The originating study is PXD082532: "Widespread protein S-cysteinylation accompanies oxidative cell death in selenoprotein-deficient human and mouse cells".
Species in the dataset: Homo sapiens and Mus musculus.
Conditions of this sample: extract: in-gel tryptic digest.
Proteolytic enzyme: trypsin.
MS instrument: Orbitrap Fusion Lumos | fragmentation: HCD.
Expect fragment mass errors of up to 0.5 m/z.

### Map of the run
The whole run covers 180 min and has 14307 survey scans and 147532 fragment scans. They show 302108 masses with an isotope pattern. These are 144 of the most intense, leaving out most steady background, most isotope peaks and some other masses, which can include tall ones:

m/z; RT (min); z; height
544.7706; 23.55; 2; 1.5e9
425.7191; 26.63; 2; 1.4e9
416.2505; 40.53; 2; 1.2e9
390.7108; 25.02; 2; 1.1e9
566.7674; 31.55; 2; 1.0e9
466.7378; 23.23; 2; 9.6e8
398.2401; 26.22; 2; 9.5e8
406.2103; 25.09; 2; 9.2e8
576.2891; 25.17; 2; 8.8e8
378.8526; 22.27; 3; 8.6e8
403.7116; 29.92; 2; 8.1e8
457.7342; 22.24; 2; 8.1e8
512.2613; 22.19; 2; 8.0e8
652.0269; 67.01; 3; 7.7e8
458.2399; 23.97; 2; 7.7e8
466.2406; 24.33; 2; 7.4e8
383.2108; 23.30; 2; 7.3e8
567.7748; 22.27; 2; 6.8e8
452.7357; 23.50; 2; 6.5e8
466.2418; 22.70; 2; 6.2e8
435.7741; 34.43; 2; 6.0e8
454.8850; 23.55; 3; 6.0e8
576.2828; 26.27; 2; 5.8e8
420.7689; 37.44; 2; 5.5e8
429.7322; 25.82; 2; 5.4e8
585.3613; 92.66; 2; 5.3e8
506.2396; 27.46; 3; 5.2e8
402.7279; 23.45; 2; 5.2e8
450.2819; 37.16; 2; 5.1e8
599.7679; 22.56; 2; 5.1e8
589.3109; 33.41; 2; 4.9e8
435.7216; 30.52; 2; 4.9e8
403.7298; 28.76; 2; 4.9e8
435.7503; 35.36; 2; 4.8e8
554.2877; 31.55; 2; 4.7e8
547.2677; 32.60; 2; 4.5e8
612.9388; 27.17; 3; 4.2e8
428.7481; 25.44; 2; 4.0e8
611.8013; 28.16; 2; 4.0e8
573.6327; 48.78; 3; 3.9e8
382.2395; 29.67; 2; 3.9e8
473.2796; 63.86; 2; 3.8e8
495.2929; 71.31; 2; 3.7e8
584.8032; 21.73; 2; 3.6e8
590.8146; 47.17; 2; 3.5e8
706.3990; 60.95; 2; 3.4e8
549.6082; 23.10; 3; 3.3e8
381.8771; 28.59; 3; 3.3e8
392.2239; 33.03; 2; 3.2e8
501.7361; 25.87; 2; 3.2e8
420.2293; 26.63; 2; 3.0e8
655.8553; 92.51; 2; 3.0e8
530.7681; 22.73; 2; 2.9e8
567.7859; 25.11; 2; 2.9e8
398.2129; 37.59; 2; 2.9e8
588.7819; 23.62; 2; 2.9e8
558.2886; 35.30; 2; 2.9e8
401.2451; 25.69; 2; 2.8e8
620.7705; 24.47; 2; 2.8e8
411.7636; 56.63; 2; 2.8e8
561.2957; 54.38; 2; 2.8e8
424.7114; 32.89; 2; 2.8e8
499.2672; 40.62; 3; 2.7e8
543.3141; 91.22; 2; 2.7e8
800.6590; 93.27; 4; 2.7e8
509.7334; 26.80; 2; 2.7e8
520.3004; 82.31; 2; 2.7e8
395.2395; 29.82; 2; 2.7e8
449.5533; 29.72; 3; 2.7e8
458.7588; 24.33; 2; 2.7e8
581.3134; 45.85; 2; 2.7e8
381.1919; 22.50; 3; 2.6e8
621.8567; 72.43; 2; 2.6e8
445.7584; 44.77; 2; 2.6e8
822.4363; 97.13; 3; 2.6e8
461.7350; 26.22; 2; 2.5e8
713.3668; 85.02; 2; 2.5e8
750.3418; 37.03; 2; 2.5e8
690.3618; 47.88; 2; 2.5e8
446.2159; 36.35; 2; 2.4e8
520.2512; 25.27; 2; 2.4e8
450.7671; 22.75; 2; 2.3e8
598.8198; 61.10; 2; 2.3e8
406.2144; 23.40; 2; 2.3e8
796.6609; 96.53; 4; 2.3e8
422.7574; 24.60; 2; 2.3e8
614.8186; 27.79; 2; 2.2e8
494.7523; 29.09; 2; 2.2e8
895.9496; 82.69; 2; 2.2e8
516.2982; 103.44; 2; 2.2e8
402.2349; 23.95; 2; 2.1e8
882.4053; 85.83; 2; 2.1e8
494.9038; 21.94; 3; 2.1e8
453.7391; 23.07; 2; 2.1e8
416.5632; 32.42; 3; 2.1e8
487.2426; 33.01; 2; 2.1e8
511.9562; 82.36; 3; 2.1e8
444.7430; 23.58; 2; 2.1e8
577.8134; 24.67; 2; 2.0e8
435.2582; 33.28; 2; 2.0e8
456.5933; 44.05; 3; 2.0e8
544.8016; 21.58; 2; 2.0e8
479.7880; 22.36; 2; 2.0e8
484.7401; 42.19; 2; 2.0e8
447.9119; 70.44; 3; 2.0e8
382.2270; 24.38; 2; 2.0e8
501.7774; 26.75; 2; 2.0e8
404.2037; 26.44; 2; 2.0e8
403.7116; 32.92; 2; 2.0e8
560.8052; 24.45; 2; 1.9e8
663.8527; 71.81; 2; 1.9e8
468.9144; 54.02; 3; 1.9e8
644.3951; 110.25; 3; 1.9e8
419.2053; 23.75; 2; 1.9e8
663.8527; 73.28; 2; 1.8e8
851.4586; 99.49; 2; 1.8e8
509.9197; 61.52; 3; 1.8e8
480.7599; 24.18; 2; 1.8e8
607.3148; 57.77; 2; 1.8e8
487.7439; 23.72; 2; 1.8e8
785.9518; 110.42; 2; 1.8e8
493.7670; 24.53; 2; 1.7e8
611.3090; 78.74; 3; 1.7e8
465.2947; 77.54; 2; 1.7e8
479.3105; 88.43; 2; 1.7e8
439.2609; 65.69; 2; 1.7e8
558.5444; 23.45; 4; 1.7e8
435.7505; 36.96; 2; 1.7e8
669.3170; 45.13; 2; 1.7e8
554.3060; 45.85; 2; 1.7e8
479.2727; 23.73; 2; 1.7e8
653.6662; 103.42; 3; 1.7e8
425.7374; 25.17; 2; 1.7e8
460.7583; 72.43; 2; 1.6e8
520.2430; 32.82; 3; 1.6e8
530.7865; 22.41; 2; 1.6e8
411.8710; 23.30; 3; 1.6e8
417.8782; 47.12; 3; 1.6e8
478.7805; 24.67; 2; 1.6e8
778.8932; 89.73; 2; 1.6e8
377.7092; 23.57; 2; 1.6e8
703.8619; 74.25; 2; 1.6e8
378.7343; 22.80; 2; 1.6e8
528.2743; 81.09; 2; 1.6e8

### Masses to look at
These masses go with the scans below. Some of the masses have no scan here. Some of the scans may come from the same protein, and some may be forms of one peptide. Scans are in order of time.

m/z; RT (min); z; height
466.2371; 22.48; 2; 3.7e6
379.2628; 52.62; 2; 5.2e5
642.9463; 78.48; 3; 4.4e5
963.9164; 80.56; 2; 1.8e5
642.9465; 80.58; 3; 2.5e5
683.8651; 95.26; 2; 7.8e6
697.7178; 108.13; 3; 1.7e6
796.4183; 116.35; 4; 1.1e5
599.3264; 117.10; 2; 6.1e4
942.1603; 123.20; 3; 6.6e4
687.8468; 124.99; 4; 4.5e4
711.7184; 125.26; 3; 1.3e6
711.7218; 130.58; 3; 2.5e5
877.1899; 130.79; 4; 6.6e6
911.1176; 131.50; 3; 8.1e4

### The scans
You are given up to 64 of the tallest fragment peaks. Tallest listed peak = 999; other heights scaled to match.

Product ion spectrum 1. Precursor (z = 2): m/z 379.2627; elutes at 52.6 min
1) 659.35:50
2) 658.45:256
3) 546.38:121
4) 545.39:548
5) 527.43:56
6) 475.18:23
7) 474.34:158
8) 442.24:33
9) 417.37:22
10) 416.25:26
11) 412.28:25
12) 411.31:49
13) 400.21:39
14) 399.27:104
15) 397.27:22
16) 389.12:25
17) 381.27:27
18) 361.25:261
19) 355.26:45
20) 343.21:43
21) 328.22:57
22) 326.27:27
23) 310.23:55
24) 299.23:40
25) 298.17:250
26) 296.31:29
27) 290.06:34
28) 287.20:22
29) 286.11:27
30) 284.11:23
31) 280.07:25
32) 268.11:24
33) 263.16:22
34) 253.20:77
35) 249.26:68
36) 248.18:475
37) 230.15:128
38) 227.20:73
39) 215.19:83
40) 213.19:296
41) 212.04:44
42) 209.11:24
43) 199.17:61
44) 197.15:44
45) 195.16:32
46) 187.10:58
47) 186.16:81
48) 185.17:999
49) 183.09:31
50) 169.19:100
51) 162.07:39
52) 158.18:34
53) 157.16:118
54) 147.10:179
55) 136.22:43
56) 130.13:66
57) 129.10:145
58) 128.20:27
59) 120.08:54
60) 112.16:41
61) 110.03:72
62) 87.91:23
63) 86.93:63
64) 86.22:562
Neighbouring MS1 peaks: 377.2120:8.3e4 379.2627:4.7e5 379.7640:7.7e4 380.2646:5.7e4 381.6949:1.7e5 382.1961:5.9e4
Putative peptide: VLALLTK [almost certain, 99%]
Peak assignments: 147.10 (y1); 248.18 (y2); 361.25 (y3); 474.34 (y4); 545.39 (y5); 658.45 (y6); 213.19 (b2); 284.11 (b3); 397.27 (b4); 129.10 (y1-H2O); 230.15 (y2-H2O); 343.21 (y3-H2O); 527.43 (y5-H2O); 195.16 (b2-H2O); 185.17 (a2); 86.22 (imm(L/I)); 475.18 (y4 iso1); 546.38 (y5 iso1); 659.35 (y6 iso1)

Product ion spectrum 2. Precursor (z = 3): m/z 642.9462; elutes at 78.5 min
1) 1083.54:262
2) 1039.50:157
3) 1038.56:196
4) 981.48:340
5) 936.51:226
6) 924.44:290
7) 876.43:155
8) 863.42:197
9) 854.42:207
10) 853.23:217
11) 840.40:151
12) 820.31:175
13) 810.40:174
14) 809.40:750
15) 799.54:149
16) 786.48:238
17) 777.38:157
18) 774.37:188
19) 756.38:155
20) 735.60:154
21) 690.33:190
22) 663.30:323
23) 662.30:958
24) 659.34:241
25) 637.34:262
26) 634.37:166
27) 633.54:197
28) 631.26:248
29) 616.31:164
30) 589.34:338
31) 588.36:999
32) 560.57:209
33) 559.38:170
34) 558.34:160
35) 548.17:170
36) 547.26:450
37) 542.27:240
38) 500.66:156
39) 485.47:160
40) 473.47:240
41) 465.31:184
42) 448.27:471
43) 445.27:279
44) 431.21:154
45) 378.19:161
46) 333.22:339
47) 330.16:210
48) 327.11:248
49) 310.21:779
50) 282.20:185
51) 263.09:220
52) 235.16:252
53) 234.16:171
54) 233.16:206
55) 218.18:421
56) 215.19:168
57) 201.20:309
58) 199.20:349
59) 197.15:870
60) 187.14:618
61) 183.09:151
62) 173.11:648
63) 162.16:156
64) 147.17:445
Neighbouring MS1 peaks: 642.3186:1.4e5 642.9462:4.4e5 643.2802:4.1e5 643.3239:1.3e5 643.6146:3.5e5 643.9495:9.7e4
Putative peptide: (+26)-LGIYDADGDGDFDVDDAK [highly likely, 90%]
Peak assignments: 147.17 (y1); 218.18 (y2); 333.22 (y3); 448.27 (y4); 547.26 (y5); 662.30 (y6); 809.40 (y7); 924.44 (y8); 981.48 (y9); 197.15 (b2); 310.21 (b3); 588.36 (b5); 659.34 (b6); 774.37 (b7); 633.54 (b12++); 431.21 (y4-NH3); 756.38 (b7-H2O); 282.20 (a3); 445.27 (a4); 548.17 (y5 iso1); 589.34 (b5 iso1); 663.30 (y6 iso1); 810.40 (y7 iso1)

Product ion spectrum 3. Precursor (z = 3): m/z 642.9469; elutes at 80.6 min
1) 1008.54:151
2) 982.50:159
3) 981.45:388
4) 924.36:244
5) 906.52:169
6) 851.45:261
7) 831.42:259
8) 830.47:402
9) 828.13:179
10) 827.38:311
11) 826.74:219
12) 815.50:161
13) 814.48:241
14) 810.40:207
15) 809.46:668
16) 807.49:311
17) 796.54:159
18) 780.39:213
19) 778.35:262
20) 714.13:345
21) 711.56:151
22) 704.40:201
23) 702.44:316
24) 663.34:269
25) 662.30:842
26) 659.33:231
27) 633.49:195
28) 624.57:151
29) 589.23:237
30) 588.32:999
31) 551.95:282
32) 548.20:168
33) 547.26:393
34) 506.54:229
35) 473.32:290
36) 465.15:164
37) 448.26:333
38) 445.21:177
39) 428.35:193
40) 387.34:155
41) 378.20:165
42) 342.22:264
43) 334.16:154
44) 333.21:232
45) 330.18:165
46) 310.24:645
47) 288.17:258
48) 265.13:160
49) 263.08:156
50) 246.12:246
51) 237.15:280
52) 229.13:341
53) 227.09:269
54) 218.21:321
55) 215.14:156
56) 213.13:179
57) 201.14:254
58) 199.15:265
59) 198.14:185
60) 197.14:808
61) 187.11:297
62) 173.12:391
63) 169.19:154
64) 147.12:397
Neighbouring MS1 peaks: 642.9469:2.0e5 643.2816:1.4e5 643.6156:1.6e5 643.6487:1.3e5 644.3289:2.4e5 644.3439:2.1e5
The same precursor as scan 2, but 2 min later. Recurring here: scan 2's y1, y2, y3, y4, y5, y6, y8 and y9.
Putative peptide: (+26)-LGIYDADGDGDFDVDDAK [highly likely, 90%]
Peak assignments: 147.12 (y1); 218.21 (y2); 333.21 (y3); 448.26 (y4); 547.26 (y5); 662.30 (y6); 924.36 (y8); 981.45 (y9); 197.14 (b2); 310.24 (b3); 473.32 (b4); 588.32 (b5); 659.33 (b6); 633.49 (b12++); 201.14 (y2-NH3); 169.19 (a2); 809.46 (y7 or y15++); 548.20 (y5 iso1); 589.23 (b5 iso1); 663.34 (y6 iso1); 982.50 (y9 iso1)

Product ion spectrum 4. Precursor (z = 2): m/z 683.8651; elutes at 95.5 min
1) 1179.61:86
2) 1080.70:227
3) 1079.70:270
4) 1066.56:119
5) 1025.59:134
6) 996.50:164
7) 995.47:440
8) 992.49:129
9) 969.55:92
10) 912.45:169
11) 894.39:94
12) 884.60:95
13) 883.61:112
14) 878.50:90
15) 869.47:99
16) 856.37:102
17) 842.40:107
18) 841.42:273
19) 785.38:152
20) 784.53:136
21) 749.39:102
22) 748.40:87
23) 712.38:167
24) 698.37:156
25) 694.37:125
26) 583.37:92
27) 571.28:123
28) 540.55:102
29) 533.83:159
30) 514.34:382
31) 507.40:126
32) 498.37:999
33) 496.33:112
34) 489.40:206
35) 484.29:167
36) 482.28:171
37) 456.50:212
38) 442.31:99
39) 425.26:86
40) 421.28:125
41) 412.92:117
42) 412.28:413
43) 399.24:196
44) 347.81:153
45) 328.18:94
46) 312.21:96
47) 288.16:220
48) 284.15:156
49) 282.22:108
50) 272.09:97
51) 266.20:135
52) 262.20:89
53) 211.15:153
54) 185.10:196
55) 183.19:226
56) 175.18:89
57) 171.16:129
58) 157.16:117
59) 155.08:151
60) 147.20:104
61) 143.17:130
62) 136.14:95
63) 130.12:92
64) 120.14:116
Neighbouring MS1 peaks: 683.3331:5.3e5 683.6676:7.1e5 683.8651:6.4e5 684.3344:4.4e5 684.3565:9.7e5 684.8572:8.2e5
Putative peptide: AAAGQVWTANLHK [more likely than not, 80%]; another sequence or form [less likely, 20%]
Peak assignments: 147.20 (y1); 284.15 (y2); 869.47 (y7); 143.17 (b2); 399.24 (b5); 498.37 (b6); 785.38 (b8); 856.37 (b9); 130.12 (y1-NH3); 266.20 (y2-H2O); 1066.56 (b11-NH3)

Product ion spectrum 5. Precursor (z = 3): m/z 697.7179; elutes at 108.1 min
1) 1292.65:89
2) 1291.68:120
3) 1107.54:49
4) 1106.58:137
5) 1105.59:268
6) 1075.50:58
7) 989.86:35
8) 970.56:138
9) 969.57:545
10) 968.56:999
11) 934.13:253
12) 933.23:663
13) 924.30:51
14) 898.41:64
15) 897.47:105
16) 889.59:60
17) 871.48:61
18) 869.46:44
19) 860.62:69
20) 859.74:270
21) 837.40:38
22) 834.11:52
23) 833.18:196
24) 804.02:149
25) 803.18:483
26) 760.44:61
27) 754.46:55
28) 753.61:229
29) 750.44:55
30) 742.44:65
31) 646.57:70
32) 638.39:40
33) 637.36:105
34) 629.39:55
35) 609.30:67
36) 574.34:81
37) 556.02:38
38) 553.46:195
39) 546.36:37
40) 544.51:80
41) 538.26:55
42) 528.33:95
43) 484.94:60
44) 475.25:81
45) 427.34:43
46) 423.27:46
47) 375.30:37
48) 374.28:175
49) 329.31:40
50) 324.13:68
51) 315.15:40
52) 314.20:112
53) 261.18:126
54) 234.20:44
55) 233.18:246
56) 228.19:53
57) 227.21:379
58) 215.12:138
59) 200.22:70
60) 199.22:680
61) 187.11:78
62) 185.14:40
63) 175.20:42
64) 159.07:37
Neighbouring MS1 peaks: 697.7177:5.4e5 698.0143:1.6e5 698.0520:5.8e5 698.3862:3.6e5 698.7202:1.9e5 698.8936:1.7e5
Putative peptide: LIFIVDVWHPELTPQQR [almost certain, 99%]
Peak assignments: 175.20 (y1); 528.33 (y4); 629.39 (y5); 742.44 (y6); 871.48 (y7); 968.56 (y8); 1105.59 (y9); 1291.68 (y10); 646.57 (y10++); 753.61 (y12++); 803.18 (y13++); 859.74 (y14++); 933.23 (y15++); 227.21 (b2); 374.28 (b3); 544.51 (y9-H2O++); 637.36 (y10-H2O++); 199.22 (a2); 553.46 (y9++ or b9-H2O++); 159.07 (imm(W)); 375.30 (b3 iso1); 969.57 (y8 iso1); 1106.58 (y9 iso1); 1292.65 (y10 iso1)

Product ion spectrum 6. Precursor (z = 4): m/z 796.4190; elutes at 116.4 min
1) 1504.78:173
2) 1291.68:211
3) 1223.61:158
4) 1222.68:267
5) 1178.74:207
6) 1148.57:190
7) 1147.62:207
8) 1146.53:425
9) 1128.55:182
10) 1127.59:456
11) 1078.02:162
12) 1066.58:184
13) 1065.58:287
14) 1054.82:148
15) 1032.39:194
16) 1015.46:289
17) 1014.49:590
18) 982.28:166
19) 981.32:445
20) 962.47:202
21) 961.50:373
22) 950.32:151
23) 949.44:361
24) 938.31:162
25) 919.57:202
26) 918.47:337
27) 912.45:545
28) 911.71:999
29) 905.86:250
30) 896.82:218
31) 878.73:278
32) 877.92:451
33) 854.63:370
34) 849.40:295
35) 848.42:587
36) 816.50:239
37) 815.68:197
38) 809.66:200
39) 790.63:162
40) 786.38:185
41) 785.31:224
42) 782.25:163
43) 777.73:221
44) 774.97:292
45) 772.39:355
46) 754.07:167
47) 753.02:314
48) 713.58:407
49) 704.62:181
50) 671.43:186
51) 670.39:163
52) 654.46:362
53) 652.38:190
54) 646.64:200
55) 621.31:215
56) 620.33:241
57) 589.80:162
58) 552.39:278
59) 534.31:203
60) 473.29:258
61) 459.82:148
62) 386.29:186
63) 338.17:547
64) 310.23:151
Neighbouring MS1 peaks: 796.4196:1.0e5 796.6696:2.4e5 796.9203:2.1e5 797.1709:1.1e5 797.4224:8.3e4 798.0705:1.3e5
Putative peptide: QLLLTADDRVNPC(nem)IGGVILFHETLYEK [more likely than not, 80%]; QLLLTADDRVNPC(nem)IGGVILFHETLYQK selected as M+1 [less likely, 10%]
More than one peptide fits the precursor and some of the fragments.
Peak assignments, taking the likeliest candidate: 552.39 (y4); 782.25 (y6); 848.42 (y21+++); 905.86 (y23+++); 981.32 (y25+++); 620.33 (b11++); 896.82 (b16++); 877.92 (b23+++); 338.17 (b3-NH3); 1222.68 (b11-NH3); 1223.61 (b11-NH3 iso1)

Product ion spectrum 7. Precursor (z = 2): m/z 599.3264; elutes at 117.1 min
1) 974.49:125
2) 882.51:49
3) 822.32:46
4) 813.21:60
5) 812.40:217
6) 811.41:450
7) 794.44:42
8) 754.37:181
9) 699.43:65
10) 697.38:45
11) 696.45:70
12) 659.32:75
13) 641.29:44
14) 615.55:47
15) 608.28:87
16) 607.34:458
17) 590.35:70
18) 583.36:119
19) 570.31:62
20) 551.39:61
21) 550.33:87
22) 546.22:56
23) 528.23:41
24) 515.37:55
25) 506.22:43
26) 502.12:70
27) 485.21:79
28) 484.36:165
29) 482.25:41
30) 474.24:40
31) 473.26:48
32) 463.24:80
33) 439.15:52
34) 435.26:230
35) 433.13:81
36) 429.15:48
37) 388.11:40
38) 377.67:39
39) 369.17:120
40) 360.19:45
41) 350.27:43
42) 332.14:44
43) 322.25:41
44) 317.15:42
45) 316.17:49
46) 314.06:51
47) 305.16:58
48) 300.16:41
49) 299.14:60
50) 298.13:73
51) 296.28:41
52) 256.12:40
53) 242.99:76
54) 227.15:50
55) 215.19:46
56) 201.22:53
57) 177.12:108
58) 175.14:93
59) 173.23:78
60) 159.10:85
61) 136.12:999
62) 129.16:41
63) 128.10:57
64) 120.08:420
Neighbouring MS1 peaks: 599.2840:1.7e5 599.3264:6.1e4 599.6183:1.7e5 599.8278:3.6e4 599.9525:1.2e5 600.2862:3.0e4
Putative peptide: C(nem)SWLVPLVR [almost certain, 99%]
Peak assignments: 175.14 (y1); 484.36 (y4); 583.36 (y5); 696.45 (y6); 882.51 (y7); 316.17 (b2); 502.12 (b3); 811.41 (b6); 298.13 (b2-H2O); 590.35 (precursor-H2O++); 159.10 (imm(W)); 812.40 (b6 iso1)

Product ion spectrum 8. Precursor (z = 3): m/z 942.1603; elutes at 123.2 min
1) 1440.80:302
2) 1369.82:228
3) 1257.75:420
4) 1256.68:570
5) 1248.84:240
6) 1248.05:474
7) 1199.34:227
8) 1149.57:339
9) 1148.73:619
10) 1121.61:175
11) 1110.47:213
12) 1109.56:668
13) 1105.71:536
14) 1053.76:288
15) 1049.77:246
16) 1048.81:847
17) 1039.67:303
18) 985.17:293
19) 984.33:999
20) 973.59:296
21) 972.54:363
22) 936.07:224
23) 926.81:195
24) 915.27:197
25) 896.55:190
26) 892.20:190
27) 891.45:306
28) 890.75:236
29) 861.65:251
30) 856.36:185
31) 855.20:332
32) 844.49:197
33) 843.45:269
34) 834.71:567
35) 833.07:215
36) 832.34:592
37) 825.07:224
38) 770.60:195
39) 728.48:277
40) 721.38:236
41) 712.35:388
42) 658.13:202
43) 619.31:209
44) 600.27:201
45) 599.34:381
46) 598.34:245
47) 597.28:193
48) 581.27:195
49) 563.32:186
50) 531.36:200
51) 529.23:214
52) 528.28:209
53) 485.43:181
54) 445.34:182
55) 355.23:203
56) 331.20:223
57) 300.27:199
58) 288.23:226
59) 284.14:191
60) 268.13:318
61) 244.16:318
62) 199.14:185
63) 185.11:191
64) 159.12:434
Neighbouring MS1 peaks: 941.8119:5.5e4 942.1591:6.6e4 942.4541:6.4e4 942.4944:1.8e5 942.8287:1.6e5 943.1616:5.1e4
Putative peptide: WGSPTSLEGELGAVAIFHEALQATALR [almost certain, 99%]
Peak assignments: 288.23 (y2); 531.36 (y5); 843.45 (y8); 972.54 (y9); 1109.56 (y10); 1256.68 (y11); 1369.82 (y12); 1440.80 (y13); 721.38 (y13++); 770.60 (y14++); 834.71 (y16++); 891.45 (y17++); 984.33 (y19++); 1048.81 (y20++); 1148.73 (y22++); 1199.34 (y23++); 1248.05 (y24++); 832.34 (y24+++); 244.16 (b2); 331.20 (b3); 529.23 (b5); 728.48 (b15++); 926.81 (b18++); 598.34 (b6-H2O); 159.12 (imm(W)); 1110.47 (y10 iso1); 1257.75 (y11 iso1)

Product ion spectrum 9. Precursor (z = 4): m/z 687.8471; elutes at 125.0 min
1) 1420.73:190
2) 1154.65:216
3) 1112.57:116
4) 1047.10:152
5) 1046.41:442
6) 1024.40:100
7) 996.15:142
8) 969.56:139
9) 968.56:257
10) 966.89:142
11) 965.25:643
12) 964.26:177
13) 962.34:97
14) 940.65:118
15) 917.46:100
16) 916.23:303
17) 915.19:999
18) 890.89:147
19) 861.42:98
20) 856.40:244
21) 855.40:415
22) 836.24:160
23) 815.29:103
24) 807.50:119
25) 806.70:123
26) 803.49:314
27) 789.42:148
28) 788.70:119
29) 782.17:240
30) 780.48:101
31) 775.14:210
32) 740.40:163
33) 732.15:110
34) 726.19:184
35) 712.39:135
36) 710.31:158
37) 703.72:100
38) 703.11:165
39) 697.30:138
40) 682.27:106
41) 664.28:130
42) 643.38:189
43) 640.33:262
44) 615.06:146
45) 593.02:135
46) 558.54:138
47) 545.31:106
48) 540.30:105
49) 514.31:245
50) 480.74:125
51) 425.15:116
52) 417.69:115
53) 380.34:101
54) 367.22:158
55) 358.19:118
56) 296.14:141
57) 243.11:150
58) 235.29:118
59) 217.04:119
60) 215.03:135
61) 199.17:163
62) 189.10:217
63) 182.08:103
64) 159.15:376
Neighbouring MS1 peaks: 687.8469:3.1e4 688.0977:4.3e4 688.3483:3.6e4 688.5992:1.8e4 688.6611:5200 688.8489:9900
Putative peptide: QALESEYVSAHLHEWIDLIFGYK [almost certain, 99%]
Peak assignments: 367.22 (y3); 514.31 (y4); 740.40 (y6); 855.40 (y7); 968.56 (y8); 1154.65 (y9); 1420.73 (y11); 836.24 (y13++); 915.19 (y15++); 643.38 (y16+++); 1046.41 (y17++); 890.89 (b15++); 182.08 (b2-H2O); 296.14 (b3-NH3); 640.33 (b6-H2O); 996.15 (b17-H2O++); 159.15 (imm(W)); 856.40 (y7 iso1); 969.56 (y8 iso1)

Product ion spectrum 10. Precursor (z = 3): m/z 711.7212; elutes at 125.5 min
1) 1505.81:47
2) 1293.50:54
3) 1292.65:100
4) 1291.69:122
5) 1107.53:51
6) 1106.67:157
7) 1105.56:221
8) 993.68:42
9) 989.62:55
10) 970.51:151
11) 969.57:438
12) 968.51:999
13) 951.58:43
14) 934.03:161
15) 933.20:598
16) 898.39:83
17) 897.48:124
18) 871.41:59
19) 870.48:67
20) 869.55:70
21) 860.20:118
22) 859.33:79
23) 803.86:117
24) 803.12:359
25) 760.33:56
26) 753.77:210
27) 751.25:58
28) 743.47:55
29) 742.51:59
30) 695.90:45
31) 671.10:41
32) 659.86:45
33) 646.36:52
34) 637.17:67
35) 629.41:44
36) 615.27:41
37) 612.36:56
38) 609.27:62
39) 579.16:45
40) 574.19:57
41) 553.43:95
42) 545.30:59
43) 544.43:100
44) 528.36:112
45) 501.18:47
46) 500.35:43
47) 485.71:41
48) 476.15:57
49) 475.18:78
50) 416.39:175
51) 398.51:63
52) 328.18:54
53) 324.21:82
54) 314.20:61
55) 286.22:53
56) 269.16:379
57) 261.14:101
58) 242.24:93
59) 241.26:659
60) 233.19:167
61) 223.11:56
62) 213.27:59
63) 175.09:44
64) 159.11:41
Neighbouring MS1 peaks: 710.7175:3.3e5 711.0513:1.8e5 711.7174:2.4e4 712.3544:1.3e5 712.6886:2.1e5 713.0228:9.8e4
Against scan 5, this peptide measures about 42.01 Da heavier. The peaks in common include that scan's y6, y8, y9, y10, y10++, y12++, y13++ and y15++. Shifted by that mass: that scan's b2 to 269.16, b3 to 416.39.
Putative peptide: (ac)-LIFIVDVWHPELTPQQR [more likely than not, 80%]; another sequence or form [less likely, 20%]
Peak assignments: 175.09 (y1); 528.36 (y4); 629.41 (y5); 742.51 (y6); 968.51 (y8); 1105.56 (y9); 553.43 (y9++); 1291.69 (y10); 646.36 (y10++); 695.90 (y11++); 1505.81 (y12); 753.77 (y12++); 803.12 (y13++); 933.20 (y15++); 989.62 (y16++); 269.16 (b2); 416.39 (b3); 803.86 (b13++); 286.22 (y2-NH3); 612.36 (y5-NH3); 544.43 (y9-H2O++); 241.26 (a2); 159.11 (imm(W)); 969.57 (y8 iso1); 1106.67 (y9 iso1); 1292.65 (y10 iso1)

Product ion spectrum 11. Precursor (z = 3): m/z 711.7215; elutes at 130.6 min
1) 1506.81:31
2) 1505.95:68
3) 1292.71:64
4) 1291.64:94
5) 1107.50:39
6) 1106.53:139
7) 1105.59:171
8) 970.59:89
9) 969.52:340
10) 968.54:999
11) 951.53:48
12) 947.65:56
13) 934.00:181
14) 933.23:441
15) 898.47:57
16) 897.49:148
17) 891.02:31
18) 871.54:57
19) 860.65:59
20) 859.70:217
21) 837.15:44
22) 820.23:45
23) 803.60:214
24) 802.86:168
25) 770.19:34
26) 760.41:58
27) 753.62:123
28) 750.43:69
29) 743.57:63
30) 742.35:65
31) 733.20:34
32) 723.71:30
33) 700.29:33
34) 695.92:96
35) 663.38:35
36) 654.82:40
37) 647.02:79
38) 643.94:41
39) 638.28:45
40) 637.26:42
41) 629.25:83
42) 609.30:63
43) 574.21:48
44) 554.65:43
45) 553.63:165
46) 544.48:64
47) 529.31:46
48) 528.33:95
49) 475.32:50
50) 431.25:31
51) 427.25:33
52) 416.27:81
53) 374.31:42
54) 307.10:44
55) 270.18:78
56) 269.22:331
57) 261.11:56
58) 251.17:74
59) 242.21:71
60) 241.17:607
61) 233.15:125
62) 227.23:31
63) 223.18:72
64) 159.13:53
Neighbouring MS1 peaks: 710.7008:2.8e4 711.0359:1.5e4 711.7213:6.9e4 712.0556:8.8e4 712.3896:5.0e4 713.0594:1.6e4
Against scan 5, the neutral mass is about 42.01 Da heavier. Recurring here: that scan's y7, y8, y9, y10, y12++, y13++, y14++ and y15++. Moved by the same mass: that scan's b2 to 269.22, b3 to 416.27.
Putative peptide: (ac)-LIFIVDVWHPELTPQQR [more likely than not, 80%]; another sequence or form [less likely, 20%]
Peak assignments: 431.25 (y3); 528.33 (y4); 629.25 (y5); 742.35 (y6); 871.54 (y7); 968.54 (y8); 1105.59 (y9); 553.63 (y9++); 1291.64 (y10); 695.92 (y11++); 753.62 (y12++); 802.86 (y13++); 859.70 (y14++); 933.23 (y15++); 269.22 (b2); 416.27 (b3); 803.60 (b13++); 951.53 (y8-NH3); 251.17 (b2-H2O); 241.17 (a2); 159.13 (imm(W)); 969.52 (y8 iso1); 1106.53 (y9 iso1); 1292.71 (y10 iso1)

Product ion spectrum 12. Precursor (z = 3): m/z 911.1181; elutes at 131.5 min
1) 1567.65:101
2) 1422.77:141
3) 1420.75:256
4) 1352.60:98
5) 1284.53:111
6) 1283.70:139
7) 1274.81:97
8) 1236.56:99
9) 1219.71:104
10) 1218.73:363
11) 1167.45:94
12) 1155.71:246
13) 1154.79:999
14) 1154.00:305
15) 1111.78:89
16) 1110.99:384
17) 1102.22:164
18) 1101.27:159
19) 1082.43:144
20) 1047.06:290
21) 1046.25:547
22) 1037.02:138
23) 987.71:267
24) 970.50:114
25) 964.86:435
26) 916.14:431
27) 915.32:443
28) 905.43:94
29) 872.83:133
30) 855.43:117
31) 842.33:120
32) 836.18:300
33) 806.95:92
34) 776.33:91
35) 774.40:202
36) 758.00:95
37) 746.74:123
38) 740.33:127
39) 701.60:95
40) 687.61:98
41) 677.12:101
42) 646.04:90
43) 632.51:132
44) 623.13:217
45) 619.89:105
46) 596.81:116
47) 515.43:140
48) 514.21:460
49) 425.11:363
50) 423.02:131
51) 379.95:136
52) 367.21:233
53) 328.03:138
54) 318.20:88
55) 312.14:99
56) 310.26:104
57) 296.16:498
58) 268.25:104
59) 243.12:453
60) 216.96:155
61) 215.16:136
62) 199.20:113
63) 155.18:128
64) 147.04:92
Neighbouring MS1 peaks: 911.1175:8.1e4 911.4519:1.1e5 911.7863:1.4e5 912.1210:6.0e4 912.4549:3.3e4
Relative to scan 9, this peptide measures about 17.03 Da lighter. Shared peaks include scan 9's y3, y4, y7, y11, y13++, y15++ and y17++.
Putative peptide: (pyro)-QALESEYVSAHLHEWIDLIFGYK [almost certain, 99%]
Peak assignments: 147.04 (y1); 310.26 (y2); 367.21 (y3); 514.21 (y4); 855.43 (y7); 1283.70 (y10); 1420.75 (y11); 836.18 (y13++); 915.32 (y15++); 964.86 (y16++); 1046.25 (y17++); 1110.99 (y18++); 1154.00 (y19++); 1218.73 (y20++); 296.16 (b3); 425.11 (b4); 1037.02 (y17-H2O++); 155.18 (a2); 268.25 (a3); 776.33 (a7); 740.33 (y6 or b19+++); 905.43 (precursor-H2O+++); 1284.53 (y10 iso1)

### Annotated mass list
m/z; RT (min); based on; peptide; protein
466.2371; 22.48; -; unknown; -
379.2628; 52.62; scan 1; VLALLTK; NBEAL2
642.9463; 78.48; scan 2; (+26)-LGIYDADGDGDFDVDDAK; ASPH
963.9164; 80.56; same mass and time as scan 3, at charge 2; (+26)-LGIYDADGDGDFDVDDAK; ASPH
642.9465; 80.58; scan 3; (+26)-LGIYDADGDGDFDVDDAK; ASPH
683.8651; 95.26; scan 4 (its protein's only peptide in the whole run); AAAGQVWTANLHK (uncertain); Ccdc54, if the peptide is right (rests on one peptide)
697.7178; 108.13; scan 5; LIFIVDVWHPELTPQQR; ASPH
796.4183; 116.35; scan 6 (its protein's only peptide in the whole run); QLLLTADDRVNPC(nem)IGGVILFHETLYEK (uncertain); Aldoart1, if the peptide is right (rests on one peptide)
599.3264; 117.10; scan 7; C(nem)SWLVPLVR; NBEAL2
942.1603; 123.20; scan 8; WGSPTSLEGELGAVAIFHEALQATALR; NBEAL2
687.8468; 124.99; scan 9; QALESEYVSAHLHEWIDLIFGYK; NBEAL2
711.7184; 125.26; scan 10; (ac)-LIFIVDVWHPELTPQQR (uncertain); ASPH, if the peptide is right
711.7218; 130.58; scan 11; (ac)-LIFIVDVWHPELTPQQR (uncertain); ASPH, if the peptide is right
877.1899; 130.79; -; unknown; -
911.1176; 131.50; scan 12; (pyro)-QALESEYVSAHLHEWIDLIFGYK; NBEAL2

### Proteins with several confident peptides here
- Scans 1, 7, 8, 9 and 12: 4 peptides of Neurobeachin-like protein 2 (NBEAL2, Q6ZNJ1, Homo sapiens). These scans cover residues 107-113, 793-819, 1661-1669 and 2265-2287 of its 2754 residues.
- Scans 2, 3 and 5: 2 peptides of Aspartyl/asparaginyl beta-hydroxylase (ASPH, Q12797, Homo sapiens). These scans cover residues 87-104 and 736-752 of its 758 residues. Scans 10 and 11 may belong here too.